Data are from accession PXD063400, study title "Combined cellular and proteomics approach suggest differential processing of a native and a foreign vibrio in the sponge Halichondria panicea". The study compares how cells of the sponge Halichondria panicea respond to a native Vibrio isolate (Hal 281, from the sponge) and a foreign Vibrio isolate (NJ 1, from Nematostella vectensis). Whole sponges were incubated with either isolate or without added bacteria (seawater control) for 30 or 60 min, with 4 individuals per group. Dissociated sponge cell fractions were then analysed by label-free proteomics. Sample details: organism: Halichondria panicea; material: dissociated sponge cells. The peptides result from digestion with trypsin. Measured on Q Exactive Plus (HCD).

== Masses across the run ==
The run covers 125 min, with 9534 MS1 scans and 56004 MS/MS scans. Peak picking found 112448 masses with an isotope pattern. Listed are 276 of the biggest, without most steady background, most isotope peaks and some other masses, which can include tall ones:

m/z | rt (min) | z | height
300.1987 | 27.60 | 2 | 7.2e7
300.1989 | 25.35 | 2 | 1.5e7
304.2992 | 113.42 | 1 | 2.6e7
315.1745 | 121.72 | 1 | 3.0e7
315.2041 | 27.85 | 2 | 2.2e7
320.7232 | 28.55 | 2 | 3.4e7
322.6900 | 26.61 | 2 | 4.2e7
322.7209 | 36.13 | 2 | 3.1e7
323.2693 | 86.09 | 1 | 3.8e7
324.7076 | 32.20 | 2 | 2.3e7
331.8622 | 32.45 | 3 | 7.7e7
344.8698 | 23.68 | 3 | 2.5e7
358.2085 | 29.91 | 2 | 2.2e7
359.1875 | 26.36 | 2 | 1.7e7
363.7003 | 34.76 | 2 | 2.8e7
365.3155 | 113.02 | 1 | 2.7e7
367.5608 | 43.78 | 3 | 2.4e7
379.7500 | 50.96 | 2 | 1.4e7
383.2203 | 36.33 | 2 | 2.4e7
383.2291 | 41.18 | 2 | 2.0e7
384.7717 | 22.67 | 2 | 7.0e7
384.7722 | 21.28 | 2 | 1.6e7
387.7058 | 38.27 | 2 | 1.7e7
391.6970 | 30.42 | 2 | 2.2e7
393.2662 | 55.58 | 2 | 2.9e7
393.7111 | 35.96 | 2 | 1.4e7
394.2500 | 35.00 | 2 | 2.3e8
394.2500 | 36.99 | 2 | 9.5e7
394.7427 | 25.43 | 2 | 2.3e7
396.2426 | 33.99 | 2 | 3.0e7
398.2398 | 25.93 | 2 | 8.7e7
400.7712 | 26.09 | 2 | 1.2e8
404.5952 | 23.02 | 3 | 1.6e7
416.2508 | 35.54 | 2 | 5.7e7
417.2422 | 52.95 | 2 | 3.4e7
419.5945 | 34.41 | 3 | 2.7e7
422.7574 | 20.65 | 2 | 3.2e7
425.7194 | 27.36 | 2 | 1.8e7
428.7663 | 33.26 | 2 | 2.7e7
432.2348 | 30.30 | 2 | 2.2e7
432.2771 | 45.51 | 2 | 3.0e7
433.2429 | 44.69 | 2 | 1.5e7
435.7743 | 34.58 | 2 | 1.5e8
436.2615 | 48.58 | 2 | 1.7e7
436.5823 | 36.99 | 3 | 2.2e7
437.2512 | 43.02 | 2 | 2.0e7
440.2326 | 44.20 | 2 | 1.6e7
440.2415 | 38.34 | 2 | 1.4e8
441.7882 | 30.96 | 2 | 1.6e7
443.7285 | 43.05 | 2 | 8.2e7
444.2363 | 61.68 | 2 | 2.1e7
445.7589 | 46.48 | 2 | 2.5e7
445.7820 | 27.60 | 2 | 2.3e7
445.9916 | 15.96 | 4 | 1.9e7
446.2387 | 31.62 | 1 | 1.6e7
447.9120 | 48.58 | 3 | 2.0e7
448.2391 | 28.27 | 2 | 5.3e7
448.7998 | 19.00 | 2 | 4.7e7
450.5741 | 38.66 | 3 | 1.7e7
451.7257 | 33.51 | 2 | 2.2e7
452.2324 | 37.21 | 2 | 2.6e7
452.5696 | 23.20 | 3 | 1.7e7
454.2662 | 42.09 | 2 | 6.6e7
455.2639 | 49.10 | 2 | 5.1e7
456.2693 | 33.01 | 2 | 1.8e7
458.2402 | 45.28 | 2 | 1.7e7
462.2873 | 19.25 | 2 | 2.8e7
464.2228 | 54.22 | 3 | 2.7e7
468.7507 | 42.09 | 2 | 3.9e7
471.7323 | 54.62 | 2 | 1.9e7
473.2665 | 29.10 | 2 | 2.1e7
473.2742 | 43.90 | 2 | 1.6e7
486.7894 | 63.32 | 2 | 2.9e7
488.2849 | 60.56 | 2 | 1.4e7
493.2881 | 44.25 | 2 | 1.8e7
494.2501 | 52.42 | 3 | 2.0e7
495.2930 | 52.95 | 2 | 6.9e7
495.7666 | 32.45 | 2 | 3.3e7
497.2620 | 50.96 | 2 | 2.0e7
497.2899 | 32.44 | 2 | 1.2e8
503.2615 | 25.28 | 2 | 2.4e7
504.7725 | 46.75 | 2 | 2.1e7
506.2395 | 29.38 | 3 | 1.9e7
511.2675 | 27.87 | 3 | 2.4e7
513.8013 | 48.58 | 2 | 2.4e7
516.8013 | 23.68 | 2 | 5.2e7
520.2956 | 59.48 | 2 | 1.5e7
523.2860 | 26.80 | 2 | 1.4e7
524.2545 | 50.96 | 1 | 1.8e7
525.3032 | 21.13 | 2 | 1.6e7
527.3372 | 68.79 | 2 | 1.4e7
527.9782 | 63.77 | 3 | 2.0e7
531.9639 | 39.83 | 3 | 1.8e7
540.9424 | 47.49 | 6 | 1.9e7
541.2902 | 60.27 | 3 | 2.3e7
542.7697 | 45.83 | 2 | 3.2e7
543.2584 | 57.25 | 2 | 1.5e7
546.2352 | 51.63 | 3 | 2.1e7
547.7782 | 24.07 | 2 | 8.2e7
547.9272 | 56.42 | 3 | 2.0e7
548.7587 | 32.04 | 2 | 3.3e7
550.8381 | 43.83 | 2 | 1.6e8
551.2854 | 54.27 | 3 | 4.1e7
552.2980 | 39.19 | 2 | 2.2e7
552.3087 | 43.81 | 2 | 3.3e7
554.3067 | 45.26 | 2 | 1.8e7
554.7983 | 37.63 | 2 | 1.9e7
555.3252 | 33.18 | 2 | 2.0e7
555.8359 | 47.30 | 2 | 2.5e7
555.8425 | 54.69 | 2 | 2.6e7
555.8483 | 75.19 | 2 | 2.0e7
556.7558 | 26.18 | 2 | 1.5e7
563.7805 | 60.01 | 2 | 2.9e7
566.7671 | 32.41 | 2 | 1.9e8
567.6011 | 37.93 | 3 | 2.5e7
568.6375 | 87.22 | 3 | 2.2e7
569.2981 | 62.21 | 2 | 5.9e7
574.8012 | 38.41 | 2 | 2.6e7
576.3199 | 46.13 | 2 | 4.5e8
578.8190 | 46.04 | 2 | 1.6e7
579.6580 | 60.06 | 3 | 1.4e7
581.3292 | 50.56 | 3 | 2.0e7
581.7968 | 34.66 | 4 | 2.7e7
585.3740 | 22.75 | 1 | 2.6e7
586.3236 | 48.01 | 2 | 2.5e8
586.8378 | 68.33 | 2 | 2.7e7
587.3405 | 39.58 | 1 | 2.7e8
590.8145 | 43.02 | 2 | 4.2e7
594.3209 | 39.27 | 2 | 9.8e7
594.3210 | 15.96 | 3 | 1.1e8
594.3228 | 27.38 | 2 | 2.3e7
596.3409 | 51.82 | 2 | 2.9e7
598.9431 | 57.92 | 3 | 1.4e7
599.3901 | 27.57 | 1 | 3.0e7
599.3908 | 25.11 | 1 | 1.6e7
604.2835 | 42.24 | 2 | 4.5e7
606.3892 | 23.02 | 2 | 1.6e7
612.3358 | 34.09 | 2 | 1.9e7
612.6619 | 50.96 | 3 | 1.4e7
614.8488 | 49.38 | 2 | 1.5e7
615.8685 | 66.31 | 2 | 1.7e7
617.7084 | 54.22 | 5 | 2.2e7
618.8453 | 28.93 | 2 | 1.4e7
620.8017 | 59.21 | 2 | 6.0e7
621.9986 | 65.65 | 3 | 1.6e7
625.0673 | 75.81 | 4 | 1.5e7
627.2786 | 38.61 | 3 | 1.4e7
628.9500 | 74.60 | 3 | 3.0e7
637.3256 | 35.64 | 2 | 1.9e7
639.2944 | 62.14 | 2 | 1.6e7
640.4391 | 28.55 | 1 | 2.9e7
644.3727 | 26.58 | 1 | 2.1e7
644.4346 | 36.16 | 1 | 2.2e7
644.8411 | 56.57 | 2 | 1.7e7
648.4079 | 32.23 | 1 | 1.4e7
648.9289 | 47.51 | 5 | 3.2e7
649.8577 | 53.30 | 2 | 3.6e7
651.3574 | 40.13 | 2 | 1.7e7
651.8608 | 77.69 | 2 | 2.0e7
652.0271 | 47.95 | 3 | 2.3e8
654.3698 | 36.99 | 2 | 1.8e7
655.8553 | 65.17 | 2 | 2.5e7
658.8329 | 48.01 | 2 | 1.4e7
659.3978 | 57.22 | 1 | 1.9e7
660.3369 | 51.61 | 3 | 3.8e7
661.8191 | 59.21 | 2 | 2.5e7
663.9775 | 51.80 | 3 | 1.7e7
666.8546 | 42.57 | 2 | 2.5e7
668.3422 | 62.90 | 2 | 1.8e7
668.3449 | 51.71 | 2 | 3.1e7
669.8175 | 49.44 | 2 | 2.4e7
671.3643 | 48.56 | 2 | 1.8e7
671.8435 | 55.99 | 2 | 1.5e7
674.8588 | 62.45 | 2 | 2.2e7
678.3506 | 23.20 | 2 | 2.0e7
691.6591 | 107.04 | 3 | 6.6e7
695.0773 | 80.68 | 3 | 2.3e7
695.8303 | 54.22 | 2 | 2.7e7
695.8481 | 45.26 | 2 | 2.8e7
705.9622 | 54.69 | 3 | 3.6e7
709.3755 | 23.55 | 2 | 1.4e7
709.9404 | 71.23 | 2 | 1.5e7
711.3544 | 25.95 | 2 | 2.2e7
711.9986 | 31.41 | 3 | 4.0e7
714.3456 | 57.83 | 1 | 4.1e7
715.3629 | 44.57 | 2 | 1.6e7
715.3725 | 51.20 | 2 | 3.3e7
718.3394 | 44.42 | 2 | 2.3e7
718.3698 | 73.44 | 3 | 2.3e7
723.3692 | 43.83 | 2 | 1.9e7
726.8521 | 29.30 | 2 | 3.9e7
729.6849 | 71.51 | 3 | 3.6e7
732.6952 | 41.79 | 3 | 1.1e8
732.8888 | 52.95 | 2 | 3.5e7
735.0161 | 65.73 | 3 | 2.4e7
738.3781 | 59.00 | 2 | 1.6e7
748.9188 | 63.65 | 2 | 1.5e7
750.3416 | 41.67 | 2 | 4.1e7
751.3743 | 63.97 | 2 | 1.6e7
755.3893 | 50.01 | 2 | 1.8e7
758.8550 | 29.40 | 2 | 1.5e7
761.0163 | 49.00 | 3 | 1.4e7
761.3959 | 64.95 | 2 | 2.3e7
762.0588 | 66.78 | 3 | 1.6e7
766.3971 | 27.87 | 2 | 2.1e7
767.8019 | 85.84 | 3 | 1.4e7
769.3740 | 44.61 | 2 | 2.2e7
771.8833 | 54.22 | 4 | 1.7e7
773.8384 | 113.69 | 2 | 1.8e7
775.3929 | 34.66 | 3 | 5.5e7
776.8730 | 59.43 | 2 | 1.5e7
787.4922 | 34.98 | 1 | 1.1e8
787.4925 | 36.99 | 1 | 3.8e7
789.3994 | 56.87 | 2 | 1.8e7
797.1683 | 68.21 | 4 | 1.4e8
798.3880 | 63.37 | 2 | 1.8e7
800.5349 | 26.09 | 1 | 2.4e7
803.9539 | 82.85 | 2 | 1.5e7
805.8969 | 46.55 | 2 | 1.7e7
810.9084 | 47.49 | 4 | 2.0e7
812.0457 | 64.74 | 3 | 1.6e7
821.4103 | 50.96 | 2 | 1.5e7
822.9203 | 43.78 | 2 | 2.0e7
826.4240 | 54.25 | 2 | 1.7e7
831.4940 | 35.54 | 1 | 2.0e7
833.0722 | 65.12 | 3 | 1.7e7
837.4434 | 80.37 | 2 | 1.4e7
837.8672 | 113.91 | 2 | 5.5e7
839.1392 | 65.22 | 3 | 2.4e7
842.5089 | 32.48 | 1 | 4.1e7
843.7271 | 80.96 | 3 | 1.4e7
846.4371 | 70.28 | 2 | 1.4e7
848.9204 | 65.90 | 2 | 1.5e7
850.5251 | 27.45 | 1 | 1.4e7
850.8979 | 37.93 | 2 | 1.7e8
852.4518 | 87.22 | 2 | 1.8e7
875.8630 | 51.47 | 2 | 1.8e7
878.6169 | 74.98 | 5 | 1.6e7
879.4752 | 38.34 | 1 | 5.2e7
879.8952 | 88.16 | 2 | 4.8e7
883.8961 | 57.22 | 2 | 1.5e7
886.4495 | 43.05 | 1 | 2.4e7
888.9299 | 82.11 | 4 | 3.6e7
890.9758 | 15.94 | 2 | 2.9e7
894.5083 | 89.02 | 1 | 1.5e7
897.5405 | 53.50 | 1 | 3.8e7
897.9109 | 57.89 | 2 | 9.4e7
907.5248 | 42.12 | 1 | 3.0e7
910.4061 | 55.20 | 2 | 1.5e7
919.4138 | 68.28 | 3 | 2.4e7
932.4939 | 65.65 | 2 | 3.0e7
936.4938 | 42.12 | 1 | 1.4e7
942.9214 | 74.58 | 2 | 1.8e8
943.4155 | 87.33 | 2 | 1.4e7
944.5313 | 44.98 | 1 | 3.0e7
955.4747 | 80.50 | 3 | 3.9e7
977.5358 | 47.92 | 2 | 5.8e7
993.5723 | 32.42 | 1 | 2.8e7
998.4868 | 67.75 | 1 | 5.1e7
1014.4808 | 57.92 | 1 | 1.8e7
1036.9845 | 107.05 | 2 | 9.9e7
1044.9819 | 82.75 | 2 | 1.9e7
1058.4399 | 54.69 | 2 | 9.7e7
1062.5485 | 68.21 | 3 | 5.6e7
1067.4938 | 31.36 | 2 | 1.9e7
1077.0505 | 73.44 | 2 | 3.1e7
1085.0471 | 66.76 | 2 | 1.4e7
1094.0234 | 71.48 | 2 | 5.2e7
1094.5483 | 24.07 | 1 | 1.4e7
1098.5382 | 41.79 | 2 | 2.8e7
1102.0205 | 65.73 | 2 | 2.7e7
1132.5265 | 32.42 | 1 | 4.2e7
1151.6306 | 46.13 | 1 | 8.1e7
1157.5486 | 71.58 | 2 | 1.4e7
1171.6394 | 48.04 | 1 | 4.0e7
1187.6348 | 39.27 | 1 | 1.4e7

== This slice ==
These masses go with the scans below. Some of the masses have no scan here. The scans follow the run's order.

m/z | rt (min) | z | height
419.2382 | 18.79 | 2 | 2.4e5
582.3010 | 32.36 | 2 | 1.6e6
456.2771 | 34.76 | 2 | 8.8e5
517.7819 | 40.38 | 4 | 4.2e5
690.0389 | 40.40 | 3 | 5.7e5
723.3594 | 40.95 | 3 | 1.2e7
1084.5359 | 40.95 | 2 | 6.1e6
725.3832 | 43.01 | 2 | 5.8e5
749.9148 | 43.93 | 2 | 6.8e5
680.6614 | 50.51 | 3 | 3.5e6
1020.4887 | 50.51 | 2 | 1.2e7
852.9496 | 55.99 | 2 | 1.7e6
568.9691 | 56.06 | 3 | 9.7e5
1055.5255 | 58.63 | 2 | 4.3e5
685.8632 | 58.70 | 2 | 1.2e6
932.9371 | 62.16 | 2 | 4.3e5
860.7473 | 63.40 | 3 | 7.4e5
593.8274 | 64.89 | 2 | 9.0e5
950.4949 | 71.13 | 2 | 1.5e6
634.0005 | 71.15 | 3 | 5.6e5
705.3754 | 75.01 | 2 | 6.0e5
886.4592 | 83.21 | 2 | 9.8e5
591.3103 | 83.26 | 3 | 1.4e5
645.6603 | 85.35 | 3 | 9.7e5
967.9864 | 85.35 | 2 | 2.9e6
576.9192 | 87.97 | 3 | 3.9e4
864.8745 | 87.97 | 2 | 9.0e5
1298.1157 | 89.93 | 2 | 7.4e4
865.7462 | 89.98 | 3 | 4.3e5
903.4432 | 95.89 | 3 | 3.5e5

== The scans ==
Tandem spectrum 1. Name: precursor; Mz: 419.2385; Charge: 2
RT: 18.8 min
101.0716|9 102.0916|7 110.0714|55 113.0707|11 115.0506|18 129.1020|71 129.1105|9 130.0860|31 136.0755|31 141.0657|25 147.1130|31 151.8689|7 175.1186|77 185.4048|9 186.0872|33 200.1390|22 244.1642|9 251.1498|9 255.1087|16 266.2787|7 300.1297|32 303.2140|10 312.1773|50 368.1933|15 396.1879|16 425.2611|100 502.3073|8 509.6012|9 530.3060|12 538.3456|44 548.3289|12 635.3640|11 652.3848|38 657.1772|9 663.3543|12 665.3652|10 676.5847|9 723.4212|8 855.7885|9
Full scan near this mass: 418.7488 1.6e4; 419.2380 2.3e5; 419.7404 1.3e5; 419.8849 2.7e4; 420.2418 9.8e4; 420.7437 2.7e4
Sequences that fit:
1. GGANILHR	99%
Interpreted peaks: y1 175.1186, y2 312.1773, y3 425.2611, y4 538.3456, y5 652.3848, y6 723.4212, b2 115.0506, b3 186.0872, b4 300.1297, b7 663.3543, y5-NH3 635.3640, b5-NH3 396.1879, int LH 251.1498, H immonium 110.0714

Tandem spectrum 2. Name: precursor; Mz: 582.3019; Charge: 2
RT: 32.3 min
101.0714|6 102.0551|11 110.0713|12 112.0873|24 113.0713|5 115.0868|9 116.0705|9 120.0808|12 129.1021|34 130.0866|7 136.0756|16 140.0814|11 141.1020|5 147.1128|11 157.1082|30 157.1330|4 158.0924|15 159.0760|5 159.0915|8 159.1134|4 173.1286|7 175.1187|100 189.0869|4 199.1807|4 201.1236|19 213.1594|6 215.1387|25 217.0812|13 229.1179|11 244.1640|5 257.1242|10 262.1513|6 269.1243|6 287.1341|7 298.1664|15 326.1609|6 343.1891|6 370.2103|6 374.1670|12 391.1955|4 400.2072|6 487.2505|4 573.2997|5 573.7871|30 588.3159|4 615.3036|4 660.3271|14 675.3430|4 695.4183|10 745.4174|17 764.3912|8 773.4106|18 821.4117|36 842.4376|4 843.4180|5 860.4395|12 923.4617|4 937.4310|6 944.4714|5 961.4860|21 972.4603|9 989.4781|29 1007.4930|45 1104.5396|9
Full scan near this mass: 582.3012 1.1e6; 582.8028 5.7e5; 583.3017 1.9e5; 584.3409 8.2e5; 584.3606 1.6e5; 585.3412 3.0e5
Sequences that fit:
1. RWGPYLSER	99%
Interpreted peaks: y1 175.1187, y3 391.1955, y6 764.3912, y7 821.4117, y8 1007.4930, b2 343.1891, b3 400.2072, b5 660.3271, b6 773.4106, b7 860.4395, b8 989.4781, y1-H2O 157.1082, y1-NH3 158.0924, y2-NH3 287.1341, y3-NH3 374.1670, y4-NH3 487.2505, b2-NH3 326.1609, b7-H2O 842.4376, b7-NH3 843.4180, b8-NH3 972.4603, a6 745.4174, a8 961.4860, parent-H2O++ 573.2997, parent-NH3++ 573.7871, int LS-CO 173.1286, int SE-CO 189.0869, int LS 201.1236, int SE 217.0812, E immonium 102.0551, R-NH3 immonium 112.0873, Y immonium 136.0756, W immonium 159.0915

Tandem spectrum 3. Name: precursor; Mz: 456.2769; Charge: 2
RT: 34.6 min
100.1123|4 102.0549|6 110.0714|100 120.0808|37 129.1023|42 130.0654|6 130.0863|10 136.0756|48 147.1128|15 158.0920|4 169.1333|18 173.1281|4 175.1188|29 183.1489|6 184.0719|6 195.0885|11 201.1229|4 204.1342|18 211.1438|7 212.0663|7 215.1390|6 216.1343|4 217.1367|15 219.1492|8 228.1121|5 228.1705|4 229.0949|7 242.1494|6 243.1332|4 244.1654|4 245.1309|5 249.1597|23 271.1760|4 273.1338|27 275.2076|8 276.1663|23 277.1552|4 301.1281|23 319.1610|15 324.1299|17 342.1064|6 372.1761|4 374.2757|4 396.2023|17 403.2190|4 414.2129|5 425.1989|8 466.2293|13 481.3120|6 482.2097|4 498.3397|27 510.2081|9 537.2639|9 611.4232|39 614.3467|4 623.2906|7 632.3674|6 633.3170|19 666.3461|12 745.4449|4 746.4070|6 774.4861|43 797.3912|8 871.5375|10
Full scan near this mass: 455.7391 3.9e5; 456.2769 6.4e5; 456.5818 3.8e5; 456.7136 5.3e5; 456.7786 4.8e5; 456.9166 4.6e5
Sequences that fit:
1. HYLLPLR	85%
Interpreted peaks: y1 175.1188, y4 498.3397, y5 611.4232, y6 774.4861, b2 301.1281, b3 414.2129, y1-NH3 158.0920, y2-NH3 271.1760, y4-NH3 481.3120, b3-H2O 396.2023, a2 273.1338, int LP-CO 183.1489, int LP 211.1438, int YL-CO 249.1597, int YL 277.1552, H immonium 110.0714, Y immonium 136.0756

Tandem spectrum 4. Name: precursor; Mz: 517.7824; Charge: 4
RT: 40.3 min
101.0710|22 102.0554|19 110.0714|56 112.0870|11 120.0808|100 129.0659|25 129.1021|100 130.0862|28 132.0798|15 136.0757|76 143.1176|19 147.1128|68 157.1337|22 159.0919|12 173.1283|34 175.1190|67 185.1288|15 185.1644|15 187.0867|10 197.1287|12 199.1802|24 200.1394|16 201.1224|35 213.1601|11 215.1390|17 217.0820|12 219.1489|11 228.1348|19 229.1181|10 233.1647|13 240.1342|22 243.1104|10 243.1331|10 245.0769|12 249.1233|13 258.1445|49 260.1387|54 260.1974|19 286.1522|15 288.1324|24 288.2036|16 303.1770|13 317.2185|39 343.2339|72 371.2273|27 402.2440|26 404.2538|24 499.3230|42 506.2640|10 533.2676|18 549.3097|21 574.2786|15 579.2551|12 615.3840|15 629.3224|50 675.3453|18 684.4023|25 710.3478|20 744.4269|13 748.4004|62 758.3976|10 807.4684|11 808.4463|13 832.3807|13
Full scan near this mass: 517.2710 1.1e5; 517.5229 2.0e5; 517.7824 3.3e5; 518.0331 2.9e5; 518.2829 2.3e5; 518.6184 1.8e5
Sequences that fit:
1. TGVLEESRM(+15.99)KLDYVLGLK selected as M+1	85%
Interpreted peaks: y1 147.1128, y2 260.1974, y3 317.2185, y7 807.4684, b3 258.1445, b4 371.2273, b6 629.3224, y1-H2O 129.1021, y1-NH3 130.0862, b3-H2O 240.1342, a4 343.2339, E immonium 102.0554, R-NH3 immonium 112.0870, Y immonium 136.0757

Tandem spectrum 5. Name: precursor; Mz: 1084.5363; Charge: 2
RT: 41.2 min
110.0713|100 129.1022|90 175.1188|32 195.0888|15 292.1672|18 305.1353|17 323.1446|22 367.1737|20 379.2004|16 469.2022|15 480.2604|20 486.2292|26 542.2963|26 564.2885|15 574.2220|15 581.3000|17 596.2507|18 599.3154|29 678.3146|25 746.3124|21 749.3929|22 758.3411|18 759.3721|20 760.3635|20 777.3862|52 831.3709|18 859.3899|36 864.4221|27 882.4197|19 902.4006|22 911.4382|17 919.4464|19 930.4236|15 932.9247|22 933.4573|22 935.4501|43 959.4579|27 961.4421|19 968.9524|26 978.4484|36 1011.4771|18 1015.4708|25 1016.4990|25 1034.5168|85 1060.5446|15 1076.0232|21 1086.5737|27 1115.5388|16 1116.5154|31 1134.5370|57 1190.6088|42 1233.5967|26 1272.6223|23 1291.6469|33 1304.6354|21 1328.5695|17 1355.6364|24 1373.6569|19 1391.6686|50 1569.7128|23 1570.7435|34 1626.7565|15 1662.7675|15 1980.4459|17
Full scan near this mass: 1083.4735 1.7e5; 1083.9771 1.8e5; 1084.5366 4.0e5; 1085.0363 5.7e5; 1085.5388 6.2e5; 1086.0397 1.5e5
Sequences that fit:
1. KYSQGNVSAVGVTYDGHTALT	99%
Interpreted peaks: y5 542.2963, y6 599.3154, y9 978.4484, y11 1134.5370, y12 1233.5967, y13 1304.6354, y14 1391.6686, b2 292.1672, b3 379.2004, b5 564.2885, b6 678.3146, b7 777.3862, b8 864.4221, b9 935.4501, b10 1034.5168, b12 1190.6088, b13 1291.6469, b16 1626.7565, b17++ 882.4197, y6-H2O 581.3000, y8-H2O 859.3899, y11-H2O 1116.5154, y14-H2O 1373.6569, y19-NH3++ 930.4236, y20-H2O++ 1011.4771, b7-H2O 759.3721, b7-NH3 760.3635, b10-H2O 1016.4990, b19-H2O++ 959.4579, a7 749.3929, parent-NH3++ 1076.0232, int GH 195.0888, int GHTA 367.1737, H immonium 110.0713

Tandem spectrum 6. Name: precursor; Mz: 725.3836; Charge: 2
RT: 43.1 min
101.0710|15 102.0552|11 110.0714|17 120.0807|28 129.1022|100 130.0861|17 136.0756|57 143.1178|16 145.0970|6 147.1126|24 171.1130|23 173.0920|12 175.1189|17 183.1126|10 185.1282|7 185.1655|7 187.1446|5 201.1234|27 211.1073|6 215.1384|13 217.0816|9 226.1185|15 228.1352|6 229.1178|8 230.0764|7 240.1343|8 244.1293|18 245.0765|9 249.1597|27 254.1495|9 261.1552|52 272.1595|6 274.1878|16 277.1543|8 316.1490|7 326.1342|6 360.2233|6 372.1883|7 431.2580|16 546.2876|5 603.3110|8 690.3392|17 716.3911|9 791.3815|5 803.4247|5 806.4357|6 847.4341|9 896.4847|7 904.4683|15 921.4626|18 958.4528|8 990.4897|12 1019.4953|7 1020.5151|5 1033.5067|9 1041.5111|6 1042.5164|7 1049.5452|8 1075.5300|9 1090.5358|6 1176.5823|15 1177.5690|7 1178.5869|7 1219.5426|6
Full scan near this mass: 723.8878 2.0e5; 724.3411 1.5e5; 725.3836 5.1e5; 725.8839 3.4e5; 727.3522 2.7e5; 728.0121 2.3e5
Sequences that fit:
1. VATEKDFLDAVNK	99%
Interpreted peaks: y1 147.1126, y2 261.1552, y3 360.2233, y4 431.2580, y5 546.2876, y7 806.4357, y8 921.4626, y9 1049.5452, y10 1178.5869, b2 171.1130, b3 272.1595, b7 791.3815, b8 904.4683, b9 1019.4953, b10 1090.5358, y1-H2O 129.1022, y1-NH3 130.0861, y2-NH3 244.1293, b3-H2O 254.1495, a2 143.1178, E immonium 102.0552, F immonium 120.0807

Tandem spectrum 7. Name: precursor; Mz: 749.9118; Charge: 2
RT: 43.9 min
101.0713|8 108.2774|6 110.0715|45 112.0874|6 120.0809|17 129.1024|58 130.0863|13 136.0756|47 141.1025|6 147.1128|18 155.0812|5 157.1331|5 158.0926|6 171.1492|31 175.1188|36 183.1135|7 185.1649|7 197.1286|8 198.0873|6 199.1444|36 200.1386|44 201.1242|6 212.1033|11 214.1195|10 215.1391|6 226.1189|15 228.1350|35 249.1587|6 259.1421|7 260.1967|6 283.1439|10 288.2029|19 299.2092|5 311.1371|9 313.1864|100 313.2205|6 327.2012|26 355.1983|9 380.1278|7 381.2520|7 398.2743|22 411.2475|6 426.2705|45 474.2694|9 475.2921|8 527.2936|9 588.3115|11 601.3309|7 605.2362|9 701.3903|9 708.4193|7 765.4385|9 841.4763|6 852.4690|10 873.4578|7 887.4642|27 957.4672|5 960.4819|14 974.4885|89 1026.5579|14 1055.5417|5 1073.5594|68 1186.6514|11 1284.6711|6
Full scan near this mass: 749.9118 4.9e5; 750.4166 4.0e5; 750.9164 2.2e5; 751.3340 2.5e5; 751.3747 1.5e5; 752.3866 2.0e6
Sequences that fit:
1. VVNIVSGELNNAAAK	99%
Interpreted peaks: y1 147.1128, y5 474.2694, y6 588.3115, y7 701.3903, y9 887.4642, y10 974.4885, y11 1073.5594, y12 1186.6514, b2 199.1444, b3 313.1864, b4 426.2705, y1-H2O 129.1024, y1-NH3 130.0863, y2-H2O 200.1386, y2-NH3 201.1242, y10-NH3 957.4672, y11-H2O 1055.5417, a2 171.1492, a4 398.2743, int VN 214.1195, int NI 228.1350, int VNI 327.2012

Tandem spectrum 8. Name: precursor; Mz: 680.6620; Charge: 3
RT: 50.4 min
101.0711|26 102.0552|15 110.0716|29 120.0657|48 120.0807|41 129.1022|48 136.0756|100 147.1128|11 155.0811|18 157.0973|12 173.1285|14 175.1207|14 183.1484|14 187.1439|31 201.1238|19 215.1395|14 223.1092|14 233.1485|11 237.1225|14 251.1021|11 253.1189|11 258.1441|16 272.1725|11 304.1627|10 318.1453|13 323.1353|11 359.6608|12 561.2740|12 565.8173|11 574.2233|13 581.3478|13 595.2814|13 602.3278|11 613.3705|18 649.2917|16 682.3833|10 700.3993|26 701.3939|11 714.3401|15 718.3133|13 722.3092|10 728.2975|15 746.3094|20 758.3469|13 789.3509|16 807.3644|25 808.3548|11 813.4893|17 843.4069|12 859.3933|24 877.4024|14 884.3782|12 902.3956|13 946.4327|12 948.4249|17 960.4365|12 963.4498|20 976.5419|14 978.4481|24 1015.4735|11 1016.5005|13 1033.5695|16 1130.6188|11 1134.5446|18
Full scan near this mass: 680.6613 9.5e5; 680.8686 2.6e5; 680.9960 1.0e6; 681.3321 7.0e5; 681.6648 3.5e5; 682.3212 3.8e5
Against scan 5, the neutral mass is about 128.09 Da lighter. Recurring here: that scan's y9 and y11. Shifted by that mass: that scan's b3 to 251.1021 (b2 here), b7 to 649.2917 (b6 here), b9 to 807.3644 (b8 here).
Sequences that fit:
1. YSQGNVSAVGVTYDGHTALT	99%
Interpreted peaks: y1 120.0657, y2 233.1485, y7 714.3401, y8 877.4024, y9 978.4481, y11 1134.5446, b2 251.1021, b6 649.2917, b8 807.3644, b10 963.4498, y1-H2O 102.0552, y2-H2O 215.1395, y8-H2O 859.3933, y9-H2O 960.4365, b7-H2O 718.3133, b8-H2O 789.3509, b10-NH3 946.4327, a2 223.1092, int VSA 258.1441, Q immonium 101.0711, H immonium 110.0716, Y immonium 136.0756

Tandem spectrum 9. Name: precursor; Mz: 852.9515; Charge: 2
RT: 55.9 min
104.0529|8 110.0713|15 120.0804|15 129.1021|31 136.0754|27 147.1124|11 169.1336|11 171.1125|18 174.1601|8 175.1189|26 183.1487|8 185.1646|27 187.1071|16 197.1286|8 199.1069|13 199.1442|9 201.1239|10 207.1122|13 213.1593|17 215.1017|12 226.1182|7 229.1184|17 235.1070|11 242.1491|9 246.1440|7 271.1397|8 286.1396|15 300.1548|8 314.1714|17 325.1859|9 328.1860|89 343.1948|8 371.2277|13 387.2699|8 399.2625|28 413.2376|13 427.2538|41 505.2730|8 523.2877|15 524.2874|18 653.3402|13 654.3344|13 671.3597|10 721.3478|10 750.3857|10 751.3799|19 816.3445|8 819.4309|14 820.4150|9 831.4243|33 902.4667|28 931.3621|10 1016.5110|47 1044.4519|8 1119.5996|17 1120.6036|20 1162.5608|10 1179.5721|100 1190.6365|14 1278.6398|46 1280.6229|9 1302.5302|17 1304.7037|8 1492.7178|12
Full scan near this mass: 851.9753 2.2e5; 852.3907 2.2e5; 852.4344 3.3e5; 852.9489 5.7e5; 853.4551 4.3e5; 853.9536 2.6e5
Sequences that fit:
1. IVDVVYNASNNELVR	99%
Interpreted peaks: y1 175.1189, y3 387.2699, y7 831.4243, y8 902.4667, y9 1016.5110, y10 1179.5721, y11 1278.6398, b2 213.1593, b3 328.1860, b4 427.2538, a2 185.1646, a4 399.2625, int VD-CO 187.1071, int VV 199.1442, int VD 215.1017, int VDV 314.1714, int VDVV 413.2376, Y immonium 136.0754

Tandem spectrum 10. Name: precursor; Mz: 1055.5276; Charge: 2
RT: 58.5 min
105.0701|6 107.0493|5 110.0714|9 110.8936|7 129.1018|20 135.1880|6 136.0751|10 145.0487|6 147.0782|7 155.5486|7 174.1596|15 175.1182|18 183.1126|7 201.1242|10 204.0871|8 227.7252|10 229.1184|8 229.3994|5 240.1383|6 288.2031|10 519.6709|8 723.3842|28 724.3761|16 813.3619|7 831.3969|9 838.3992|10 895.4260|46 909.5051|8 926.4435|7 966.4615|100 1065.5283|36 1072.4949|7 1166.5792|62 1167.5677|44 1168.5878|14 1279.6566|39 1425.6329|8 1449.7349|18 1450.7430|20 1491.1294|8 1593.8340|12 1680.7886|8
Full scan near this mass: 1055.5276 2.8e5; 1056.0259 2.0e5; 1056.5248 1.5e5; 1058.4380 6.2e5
Sequences that fit:
1. VEGGSSGSGLLTVAGDGSYQLR	99%
Interpreted peaks: y1 175.1182, y2 288.2031, y6 723.3842, y7 838.3992, y8 895.4260, y9 966.4615, y10 1065.5283, y11 1166.5792, y12 1279.6566, y16 1593.8340, b2 229.1184, b10 831.3969, b10-H2O 813.3619, b11-H2O 926.4435, a2 201.1242, Y immonium 136.0751

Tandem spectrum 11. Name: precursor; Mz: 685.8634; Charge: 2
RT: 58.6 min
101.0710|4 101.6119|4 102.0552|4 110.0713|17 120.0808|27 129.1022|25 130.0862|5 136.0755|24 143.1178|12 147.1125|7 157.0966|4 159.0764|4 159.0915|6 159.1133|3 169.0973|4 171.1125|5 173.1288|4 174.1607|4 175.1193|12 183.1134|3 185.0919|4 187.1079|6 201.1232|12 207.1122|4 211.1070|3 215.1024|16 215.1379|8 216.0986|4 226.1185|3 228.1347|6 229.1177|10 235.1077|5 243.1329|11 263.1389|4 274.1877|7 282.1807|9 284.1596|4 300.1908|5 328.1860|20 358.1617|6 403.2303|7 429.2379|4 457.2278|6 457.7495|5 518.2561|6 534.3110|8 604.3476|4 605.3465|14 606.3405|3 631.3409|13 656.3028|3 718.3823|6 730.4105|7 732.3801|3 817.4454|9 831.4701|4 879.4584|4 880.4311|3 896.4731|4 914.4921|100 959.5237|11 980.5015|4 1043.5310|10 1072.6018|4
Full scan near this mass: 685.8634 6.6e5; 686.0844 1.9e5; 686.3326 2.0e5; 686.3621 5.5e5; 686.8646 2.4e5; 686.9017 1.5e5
Sequences that fit:
1. VDLEPSVIDEVR	99%
Interpreted peaks: y1 175.1193, y2 274.1877, y3 403.2303, y4 518.2561, y5 631.3409, y6 730.4105, y7 817.4454, y8 914.4921, y8++ 457.7495, y9 1043.5310, b2 215.1024, b3 328.1860, b4 457.2278, y8-H2O 896.4731, a2 187.1079, a3 300.1908, int PS-CO 157.0966, int PS 185.0919, int DL-CO 201.1232, int LE-CO 215.1379, int DL 229.1177, int LE 243.1329, int PSV 284.1596, int DLE 358.1617, E immonium 102.0552

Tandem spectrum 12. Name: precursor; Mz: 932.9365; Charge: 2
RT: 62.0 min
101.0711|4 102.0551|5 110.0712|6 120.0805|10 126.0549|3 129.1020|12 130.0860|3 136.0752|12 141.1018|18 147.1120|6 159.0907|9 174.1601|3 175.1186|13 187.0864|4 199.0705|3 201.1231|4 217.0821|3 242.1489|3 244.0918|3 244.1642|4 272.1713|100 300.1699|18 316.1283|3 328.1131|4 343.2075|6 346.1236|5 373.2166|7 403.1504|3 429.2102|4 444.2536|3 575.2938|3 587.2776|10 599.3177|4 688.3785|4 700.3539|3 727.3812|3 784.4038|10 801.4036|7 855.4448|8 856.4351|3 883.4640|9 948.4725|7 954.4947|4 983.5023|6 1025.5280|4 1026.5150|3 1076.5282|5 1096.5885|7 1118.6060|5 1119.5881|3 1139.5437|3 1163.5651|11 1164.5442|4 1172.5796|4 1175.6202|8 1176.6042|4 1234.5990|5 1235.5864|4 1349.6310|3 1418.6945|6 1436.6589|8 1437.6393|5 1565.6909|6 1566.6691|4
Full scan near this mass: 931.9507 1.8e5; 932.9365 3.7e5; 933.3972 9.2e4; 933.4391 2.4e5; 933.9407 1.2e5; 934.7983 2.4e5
Sequences that fit:
1. IWESDSNEFSVIADPR	80%
Interpreted peaks: y1 175.1186, y2 272.1713, y11 1234.5990, y12 1349.6310, y13 1436.6589, y14 1565.6909, b2 300.1699, b3 429.2102, E immonium 102.0551, F immonium 120.0805, W immonium 159.0907

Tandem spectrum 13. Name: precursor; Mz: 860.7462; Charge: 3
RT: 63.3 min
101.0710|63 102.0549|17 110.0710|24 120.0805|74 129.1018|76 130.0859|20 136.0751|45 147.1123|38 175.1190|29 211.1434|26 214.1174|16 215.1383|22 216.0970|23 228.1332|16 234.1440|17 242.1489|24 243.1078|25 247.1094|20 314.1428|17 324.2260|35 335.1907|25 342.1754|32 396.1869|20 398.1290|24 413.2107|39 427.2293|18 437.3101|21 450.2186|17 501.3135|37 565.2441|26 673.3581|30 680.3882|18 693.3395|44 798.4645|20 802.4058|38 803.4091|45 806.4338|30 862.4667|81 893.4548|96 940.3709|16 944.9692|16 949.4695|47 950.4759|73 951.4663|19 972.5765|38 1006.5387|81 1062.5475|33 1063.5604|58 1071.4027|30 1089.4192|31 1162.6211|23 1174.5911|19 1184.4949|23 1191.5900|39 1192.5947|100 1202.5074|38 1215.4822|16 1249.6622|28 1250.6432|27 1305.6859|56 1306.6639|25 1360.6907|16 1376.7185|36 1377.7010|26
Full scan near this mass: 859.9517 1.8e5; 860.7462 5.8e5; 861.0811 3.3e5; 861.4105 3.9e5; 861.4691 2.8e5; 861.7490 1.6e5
Sequences that fit:
1. EGNDLYHEMIESGVISLKDDTSK	99%
Interpreted peaks: y1 147.1123, y2 234.1440, y3 335.1907, y4 450.2186, y5 565.2441, y6 693.3395, y8 893.4548, y9 1006.5387, y11 1162.6211, y12 1249.6622, y17++ 944.9692, b9 1089.4192, b10 1202.5074, y1-H2O 129.1018, y1-NH3 130.0859, y13-H2O 1360.6907, y15-NH3++ 803.4091, b4-H2O 398.1290, b8-H2O 940.3709, b10-H2O 1184.4949, a1 102.0549, H immonium 110.0710, Y immonium 136.0751

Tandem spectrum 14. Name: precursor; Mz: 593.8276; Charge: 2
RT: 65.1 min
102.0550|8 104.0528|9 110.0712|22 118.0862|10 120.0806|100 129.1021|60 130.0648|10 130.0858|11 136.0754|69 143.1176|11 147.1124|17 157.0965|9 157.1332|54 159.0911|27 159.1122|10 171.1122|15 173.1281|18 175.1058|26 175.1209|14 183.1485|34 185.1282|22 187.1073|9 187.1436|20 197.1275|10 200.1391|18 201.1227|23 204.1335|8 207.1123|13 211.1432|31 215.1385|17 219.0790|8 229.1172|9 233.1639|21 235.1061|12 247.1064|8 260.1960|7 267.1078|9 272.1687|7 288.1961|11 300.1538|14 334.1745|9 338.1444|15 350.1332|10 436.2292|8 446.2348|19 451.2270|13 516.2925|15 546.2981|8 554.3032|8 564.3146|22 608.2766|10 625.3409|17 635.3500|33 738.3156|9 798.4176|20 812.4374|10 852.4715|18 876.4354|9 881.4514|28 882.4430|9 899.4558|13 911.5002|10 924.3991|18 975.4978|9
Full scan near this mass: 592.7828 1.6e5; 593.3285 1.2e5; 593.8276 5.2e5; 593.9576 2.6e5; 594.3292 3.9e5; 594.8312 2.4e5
Sequences that fit:
1. EHALLAYTLGV	99%
Interpreted peaks: y1 118.0862, y2 175.1058, y3 288.1961, b2 267.1078, b3 338.1444, b4 451.2270, b5 564.3146, b6 635.3500, b7 798.4176, b8 899.4558, y2-H2O 157.0965, b5-H2O 546.2981, b8-H2O 881.4514, a1 102.0550, H immonium 110.0712, Y immonium 136.0754

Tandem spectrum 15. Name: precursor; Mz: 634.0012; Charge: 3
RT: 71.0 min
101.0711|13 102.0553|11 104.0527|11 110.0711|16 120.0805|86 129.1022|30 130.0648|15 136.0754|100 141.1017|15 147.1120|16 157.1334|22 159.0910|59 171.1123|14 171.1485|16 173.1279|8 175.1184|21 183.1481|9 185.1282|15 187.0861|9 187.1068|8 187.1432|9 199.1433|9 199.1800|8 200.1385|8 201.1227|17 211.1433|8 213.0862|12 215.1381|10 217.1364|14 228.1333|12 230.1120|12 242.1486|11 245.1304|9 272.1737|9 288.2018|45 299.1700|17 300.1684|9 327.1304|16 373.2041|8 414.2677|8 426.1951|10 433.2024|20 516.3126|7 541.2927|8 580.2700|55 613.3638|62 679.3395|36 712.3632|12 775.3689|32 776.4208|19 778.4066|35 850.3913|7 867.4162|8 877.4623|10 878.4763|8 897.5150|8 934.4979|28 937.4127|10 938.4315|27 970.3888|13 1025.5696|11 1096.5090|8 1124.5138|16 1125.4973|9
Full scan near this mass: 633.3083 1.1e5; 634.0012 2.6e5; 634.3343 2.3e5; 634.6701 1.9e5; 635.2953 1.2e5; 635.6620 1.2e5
Sequences that fit:
1. ALNLEPDNVGVVVFGNDK	99%
Interpreted peaks: y1 147.1120, y4 433.2024, y5 580.2700, y6 679.3395, y7 778.4066, y9 934.4979, b2 185.1282, b3 299.1700, b5 541.2927, b8 867.4162, y1-H2O 129.1022, b8-NH3 850.3913, a2 157.1334, int PDN 327.1304, int PDNV 426.1951, E immonium 102.0553, F immonium 120.0805

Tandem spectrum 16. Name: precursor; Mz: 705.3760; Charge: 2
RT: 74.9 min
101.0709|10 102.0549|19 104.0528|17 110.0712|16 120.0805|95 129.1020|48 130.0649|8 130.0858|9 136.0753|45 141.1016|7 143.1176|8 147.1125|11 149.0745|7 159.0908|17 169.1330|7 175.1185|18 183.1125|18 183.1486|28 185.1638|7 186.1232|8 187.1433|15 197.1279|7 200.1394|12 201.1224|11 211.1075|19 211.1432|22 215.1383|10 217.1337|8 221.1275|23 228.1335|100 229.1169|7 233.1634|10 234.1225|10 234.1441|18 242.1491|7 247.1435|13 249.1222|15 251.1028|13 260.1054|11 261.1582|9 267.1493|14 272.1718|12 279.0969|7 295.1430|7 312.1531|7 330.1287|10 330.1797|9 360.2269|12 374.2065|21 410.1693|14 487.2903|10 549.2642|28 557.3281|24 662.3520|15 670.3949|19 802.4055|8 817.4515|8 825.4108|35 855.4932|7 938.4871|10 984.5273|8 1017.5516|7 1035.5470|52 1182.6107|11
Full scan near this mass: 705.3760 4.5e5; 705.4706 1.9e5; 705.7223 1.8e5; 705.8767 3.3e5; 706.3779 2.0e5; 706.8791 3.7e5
Sequences that fit:
1. INFPIYLWESK	99%
Interpreted peaks: y1 147.1125, y2 234.1441, y4 549.2642, y5 662.3520, y6 825.4108, y7 938.4871, y8 1035.5470, y9 1182.6107, b2 228.1335, y1-H2O 129.1020, y1-NH3 130.0858, b2-NH3 211.1075, a2 200.1394, int PI-CO 183.1486, int PI 211.1432, int PIY 374.2065, int PIYL 487.2903, int PIYLWE 802.4055, E immonium 102.0549, F immonium 120.0805, Y immonium 136.0753, W immonium 159.0908

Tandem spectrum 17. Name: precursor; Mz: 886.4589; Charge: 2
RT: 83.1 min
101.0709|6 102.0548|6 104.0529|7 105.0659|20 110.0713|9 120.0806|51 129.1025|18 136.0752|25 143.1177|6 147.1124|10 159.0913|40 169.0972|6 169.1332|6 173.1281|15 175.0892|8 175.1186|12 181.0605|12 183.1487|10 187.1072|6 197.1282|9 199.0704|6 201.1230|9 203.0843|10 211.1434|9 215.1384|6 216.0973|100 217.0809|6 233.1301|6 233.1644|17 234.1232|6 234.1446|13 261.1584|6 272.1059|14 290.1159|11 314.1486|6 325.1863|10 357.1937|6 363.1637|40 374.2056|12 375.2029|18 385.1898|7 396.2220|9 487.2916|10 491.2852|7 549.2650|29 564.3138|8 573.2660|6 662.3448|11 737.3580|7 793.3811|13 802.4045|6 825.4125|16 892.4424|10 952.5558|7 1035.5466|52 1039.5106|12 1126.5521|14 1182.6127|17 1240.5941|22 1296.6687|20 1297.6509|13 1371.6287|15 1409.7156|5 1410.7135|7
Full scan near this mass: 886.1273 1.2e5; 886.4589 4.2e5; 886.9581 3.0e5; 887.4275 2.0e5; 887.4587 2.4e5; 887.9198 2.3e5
Relative to scan 16, this peptide measures about 362.17 Da heavier. The peaks in common include that scan's y1, y2, y4, y5, y6, y8 and y9.
Sequences that fit:
1. SQFINFPIYLWESK	99%
Interpreted peaks: y1 147.1124, y2 234.1446, y4 549.2650, y5 662.3448, y6 825.4125, y8 1035.5466, y9 1182.6127, y10 1296.6687, b2 216.0973, b3 363.1637, b6 737.3580, b11 1409.7156, y1-H2O 129.1025, b2-NH3 199.0704, b5-NH3 573.2660, int PI-CO 183.1487, int PI 211.1434, int ES 217.0809, int FI-CO 233.1644, int FI 261.1584, int PIY 374.2056, int FIN 375.2029, int PIYL 487.2916, Q immonium 101.0709, E immonium 102.0548, F immonium 120.0806, Y immonium 136.0752, W immonium 159.0913, b11 iso1 1410.7135

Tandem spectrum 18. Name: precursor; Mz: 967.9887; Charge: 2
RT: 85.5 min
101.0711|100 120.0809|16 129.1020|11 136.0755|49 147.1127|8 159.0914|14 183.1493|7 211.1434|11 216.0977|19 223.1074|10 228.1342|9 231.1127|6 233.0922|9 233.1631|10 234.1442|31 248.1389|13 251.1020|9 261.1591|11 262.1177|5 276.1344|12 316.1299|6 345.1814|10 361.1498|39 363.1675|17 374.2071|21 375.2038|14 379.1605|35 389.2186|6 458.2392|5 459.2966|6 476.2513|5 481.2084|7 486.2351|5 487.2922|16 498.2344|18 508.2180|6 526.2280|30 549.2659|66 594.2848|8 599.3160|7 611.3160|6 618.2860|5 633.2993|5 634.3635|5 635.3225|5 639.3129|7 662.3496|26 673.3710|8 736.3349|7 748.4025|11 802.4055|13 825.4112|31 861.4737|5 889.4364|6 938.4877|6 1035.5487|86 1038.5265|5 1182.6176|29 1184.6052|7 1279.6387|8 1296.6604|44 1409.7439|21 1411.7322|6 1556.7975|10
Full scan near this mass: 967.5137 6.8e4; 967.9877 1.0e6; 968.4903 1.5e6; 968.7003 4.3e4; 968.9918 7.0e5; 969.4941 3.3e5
Against scan 17, the neutral mass is about 163.06 Da heavier. The peaks in common include scan 17's y1, y2, y4, y5, y6, y8, y9 and y10. Moved by the same mass: that scan's b2 to 379.1605 (b3 here), b3 to 526.2280 (b4 here).
Sequences that fit:
1. YSQFINFPIYLWESK	99%
Interpreted peaks: y1 147.1127, y2 234.1442, y4 549.2659, y5 662.3496, y6 825.4112, y7 938.4877, y8 1035.5487, y9 1182.6176, y10 1296.6604, y11 1409.7439, b2 251.1020, b3 379.1605, b4 526.2280, b5 639.3129, y1-H2O 129.1020, y10-NH3 1279.6387, b2-H2O 233.0922, b3-H2O 361.1498, b4-H2O 508.2180, b6-NH3 736.3349, a2 223.1074, a4 498.2344, a5 611.3160, int PI-CO 183.1493, int PI 211.1434, int SQ 216.0977, int IN 228.1342, int FI-CO 233.1631, int QF-CO 248.1389, int FI 261.1591, int NF 262.1177, int QF 276.1344, int WE 316.1299, int SQF 363.1675, int PIY 374.2071, int FIN 375.2038, int QFI 389.2186, int SQFI 476.2513, int PIYL 487.2922, int PIYLW 673.3710, Q immonium 101.0711, F immonium 120.0809, Y immonium 136.0755, W immonium 159.0914

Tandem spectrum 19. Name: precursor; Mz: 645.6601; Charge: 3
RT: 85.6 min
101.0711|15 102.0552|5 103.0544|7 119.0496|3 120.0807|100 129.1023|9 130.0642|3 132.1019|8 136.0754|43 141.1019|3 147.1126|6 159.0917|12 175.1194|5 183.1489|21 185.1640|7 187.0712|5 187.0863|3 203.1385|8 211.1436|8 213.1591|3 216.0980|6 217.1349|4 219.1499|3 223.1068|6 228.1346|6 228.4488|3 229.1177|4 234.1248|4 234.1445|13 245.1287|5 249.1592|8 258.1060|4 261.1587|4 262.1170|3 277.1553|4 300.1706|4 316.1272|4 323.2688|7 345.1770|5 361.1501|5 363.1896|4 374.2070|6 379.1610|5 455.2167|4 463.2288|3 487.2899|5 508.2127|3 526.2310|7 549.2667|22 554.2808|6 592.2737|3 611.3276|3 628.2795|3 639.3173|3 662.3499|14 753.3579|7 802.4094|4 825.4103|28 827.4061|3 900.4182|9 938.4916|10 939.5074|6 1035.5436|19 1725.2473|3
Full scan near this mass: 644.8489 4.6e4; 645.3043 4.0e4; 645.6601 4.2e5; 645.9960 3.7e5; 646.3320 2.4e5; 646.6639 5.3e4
The same neutral mass as scan 18, at another charge and at about the same time. Recurring here: that scan's b5, y1, y2, y4, y5, y6, y7 and y8.
Sequences that fit:
1. YSQFINFPIYLWESK	99%
Interpreted peaks: y1 147.1126, y2 234.1445, y3 363.1896, y4 549.2667, y5 662.3499, y6 825.4103, y7 938.4916, y8 1035.5436, b3 379.1610, b4 526.2310, b5 639.3173, b6 753.3579, b7 900.4182, y1-H2O 129.1023, y3-H2O 345.1770, b3-H2O 361.1501, b4-H2O 508.2127, a2 223.1068, int PI-CO 183.1489, int PI 211.1436, int SQ 216.0980, int FP-CO 217.1349, int IN 228.1346, int NF-CO 234.1248, int FP 245.1287, int IY-CO 249.1592, int FI 261.1587, int NF 262.1170, int IY 277.1553, int LW 300.1706, int WE 316.1272, int PIY 374.2070, int PIYL 487.2899, int YLWE 592.2737, int PIYLWE 802.4094, Q immonium 101.0711, E immonium 102.0552, F immonium 120.0807, Y immonium 136.0754, W immonium 159.0917

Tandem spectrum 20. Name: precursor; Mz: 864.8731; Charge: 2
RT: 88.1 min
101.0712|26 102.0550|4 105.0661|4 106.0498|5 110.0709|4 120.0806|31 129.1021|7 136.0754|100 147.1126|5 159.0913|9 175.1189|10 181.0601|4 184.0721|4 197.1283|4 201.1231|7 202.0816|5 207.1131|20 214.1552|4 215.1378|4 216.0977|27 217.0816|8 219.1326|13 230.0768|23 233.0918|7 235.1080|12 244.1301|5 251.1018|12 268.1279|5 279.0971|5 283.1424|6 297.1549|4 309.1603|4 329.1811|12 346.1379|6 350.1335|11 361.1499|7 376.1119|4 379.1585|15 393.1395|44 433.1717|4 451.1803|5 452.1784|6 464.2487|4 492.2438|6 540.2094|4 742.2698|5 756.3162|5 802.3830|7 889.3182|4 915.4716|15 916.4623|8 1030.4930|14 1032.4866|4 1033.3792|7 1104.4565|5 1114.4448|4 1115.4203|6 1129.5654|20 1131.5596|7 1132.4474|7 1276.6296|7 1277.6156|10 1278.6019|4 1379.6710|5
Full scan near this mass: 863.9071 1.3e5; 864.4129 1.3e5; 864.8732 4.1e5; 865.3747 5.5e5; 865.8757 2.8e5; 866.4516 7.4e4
Sequences that fit:
1. NDYFSDFSGVYSQIS	99%
Interpreted peaks: y1 106.0498, y2 219.1326, b2 230.0768, b3 393.1395, b4 540.2094, b6 742.2698, b9 1033.3792, b10 1132.4474, y2-H2O 201.1231, y3-H2O 329.1811, b3-NH3 376.1119, b10-H2O 1114.4448, b10-NH3 1115.4203, a2 202.0816, a10 1104.4565, int FS-CO 207.1131, int SQ 216.0977, int YS-H2O 233.0918, int FS 235.1080, int SGV 244.1301, int YS 251.1018, int DY 279.0971, int FSD 350.1335, int YSQ-H2O 361.1499, int YSQ 379.1585, int YSQI 492.2438, Q immonium 101.0712, F immonium 120.0806, Y immonium 136.0754

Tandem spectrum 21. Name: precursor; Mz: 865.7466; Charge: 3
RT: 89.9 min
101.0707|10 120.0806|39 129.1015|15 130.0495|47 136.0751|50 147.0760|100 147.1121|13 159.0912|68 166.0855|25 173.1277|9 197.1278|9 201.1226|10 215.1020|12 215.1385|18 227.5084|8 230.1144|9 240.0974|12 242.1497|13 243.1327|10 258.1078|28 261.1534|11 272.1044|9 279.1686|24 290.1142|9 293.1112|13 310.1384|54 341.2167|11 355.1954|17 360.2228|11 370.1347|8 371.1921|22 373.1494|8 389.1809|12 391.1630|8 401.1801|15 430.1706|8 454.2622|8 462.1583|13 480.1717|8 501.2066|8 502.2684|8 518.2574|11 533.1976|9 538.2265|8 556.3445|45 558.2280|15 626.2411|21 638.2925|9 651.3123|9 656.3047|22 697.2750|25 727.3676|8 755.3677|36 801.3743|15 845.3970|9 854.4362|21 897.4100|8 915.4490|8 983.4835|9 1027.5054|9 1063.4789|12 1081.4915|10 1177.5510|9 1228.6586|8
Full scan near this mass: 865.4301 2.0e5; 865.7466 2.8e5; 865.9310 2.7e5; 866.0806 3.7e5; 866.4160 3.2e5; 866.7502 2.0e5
Sequences that fit:
1. VDWPSAVVEGGSSGSGLLTVAGDGSYQ	90%
Interpreted peaks: y1 147.0760, y2 310.1384, y6 626.2411, y7 697.2750, b2 215.1020, b3 401.1801, b6 656.3047, b7 755.3677, b8 854.4362, b9 983.4835, y1-NH3 130.0495, y2-NH3 293.1112, b6-H2O 638.2925, int TV-CO 173.1277, int LT-H2O 197.1278, int TV 201.1226, int LT 215.1385, int PSAV 355.1954, int PSAVV 454.2622, Q immonium 101.0707, Y immonium 136.0751, W immonium 159.0912

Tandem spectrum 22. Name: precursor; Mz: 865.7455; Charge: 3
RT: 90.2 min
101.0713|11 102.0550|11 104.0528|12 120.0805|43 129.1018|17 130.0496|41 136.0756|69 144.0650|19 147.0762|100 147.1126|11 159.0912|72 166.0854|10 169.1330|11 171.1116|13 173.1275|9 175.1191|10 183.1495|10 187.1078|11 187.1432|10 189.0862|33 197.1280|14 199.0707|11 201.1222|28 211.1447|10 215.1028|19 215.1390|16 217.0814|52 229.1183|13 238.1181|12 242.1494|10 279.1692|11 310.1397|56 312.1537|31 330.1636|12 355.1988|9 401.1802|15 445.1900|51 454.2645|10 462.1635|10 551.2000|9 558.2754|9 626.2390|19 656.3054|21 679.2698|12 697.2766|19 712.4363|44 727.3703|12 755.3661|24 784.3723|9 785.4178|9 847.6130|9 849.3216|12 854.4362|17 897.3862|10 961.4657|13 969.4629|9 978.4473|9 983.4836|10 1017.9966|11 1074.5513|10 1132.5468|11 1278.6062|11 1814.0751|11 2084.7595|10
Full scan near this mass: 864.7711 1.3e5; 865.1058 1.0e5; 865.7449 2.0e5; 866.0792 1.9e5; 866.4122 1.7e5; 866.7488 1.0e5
The same precursor as scan 21 and at about the same time. The peaks in common include that scan's b6, b7, b8, b9, y1, y2, y6 and y7.
Sequences that fit:
1. VDWPSAVVEGGSSGSGLLTVAGDGSYQ	90%
Interpreted peaks: y1 147.0762, y2 310.1397, y6 626.2390, y7 697.2766, y9 897.3862, b2 215.1028, b3 401.1802, b6 656.3054, b7 755.3661, b8 854.4362, b9 983.4836, y1-NH3 130.0496, y5-H2O 551.2000, y7-H2O 679.2698, a2 187.1078, a7 727.3703, int AV 171.1116, int TV-CO 173.1275, int LT-CO 187.1432, int LT-H2O 197.1280, int TV 201.1222, int LT 215.1390, int VE 229.1183, int PSAV 355.1988, int PSAVV 454.2645, Q immonium 101.0713, E immonium 102.0550, Y immonium 136.0756, W immonium 159.0912

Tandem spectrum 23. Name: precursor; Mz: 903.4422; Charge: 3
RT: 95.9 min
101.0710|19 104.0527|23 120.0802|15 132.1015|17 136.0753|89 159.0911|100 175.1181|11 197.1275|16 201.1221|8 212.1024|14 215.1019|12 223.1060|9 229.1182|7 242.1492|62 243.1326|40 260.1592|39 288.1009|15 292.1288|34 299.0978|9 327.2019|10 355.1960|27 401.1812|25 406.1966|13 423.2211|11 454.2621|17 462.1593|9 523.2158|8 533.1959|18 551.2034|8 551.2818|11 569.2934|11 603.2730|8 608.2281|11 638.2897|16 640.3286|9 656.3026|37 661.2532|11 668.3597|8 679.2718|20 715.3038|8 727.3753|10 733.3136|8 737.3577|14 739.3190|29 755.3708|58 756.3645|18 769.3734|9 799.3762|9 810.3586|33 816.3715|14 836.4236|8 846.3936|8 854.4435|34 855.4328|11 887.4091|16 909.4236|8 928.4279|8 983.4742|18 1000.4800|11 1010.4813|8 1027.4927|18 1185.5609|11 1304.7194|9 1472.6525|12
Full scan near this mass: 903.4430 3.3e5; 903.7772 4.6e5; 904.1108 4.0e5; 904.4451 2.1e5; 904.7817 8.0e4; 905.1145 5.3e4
Relative to scan 21, this peptide measures about 113.09 Da heavier. Recurring here: that scan's b2, b3, b6, b7, b8 and b9. Moved by the same mass: that scan's y1 to 260.1592 (y2 here), y2 to 423.2211 (y3 here), y6 to 739.3190 (y7 here), y7 to 810.3586 (y8 here).
Sequences that fit:
1. VDWPSAVVEGGSSGSGLLTVAGDGSYQL	99%
Interpreted peaks: y1 132.1015, y2 260.1592, y3 423.2211, y7 739.3190, y8 810.3586, y9 909.4236, y10 1010.4813, b2 215.1019, b3 401.1812, b6 656.3026, b7 755.3708, b8 854.4435, b9 983.4742, b16 1472.6525, y2-H2O 242.1492, y2-NH3 243.1326, y3-NH3 406.1966, b6-H2O 638.2897, b7-H2O 737.3577, b8-H2O 836.4236, a7 727.3753, int TV 201.1221, int VE 229.1182, int YQ 292.1288, int PSAV 355.1960, int PSAVV 454.2621, Q immonium 101.0710, Y immonium 136.0753, W immonium 159.0911

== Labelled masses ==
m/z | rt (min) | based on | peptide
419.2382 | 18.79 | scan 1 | GGANILHR
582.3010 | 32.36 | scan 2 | RWGPYLSER
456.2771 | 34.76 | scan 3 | HYLLPLR
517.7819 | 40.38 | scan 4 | TGVLEESRM(+15.99)KLDYVLGLK selected as M+1
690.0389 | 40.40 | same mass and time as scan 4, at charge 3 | TGVLEESRM(+15.99)KLDYVLGLK selected as M+1
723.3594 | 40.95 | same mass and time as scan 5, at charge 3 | KYSQGNVSAVGVTYDGHTALT
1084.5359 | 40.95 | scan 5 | KYSQGNVSAVGVTYDGHTALT
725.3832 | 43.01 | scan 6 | VATEKDFLDAVNK
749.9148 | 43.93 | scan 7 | VVNIVSGELNNAAAK
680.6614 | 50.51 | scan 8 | YSQGNVSAVGVTYDGHTALT
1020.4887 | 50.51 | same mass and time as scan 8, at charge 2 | YSQGNVSAVGVTYDGHTALT
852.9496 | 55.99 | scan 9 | IVDVVYNASNNELVR
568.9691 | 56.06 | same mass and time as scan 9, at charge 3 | IVDVVYNASNNELVR
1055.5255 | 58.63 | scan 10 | VEGGSSGSGLLTVAGDGSYQLR
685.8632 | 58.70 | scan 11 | VDLEPSVIDEVR
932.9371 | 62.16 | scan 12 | IWESDSNEFSVIADPR (uncertain)
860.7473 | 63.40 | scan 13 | EGNDLYHEMIESGVISLKDDTSK
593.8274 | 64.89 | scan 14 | EHALLAYTLGV
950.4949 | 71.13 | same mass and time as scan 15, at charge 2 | ALNLEPDNVGVVVFGNDK
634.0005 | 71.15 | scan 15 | ALNLEPDNVGVVVFGNDK
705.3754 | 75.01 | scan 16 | INFPIYLWESK
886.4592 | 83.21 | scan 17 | SQFINFPIYLWESK
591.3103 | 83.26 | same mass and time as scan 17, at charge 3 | SQFINFPIYLWESK
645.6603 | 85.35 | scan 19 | YSQFINFPIYLWESK
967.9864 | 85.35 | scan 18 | YSQFINFPIYLWESK
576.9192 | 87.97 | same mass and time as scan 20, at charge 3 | NDYFSDFSGVYSQIS
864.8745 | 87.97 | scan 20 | NDYFSDFSGVYSQIS
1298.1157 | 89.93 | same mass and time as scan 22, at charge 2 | VDWPSAVVEGGSSGSGLLTVAGDGSYQ
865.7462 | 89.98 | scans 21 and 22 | VDWPSAVVEGGSSGSGLLTVAGDGSYQ
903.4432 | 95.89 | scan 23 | VDWPSAVVEGGSSGSGLLTVAGDGSYQL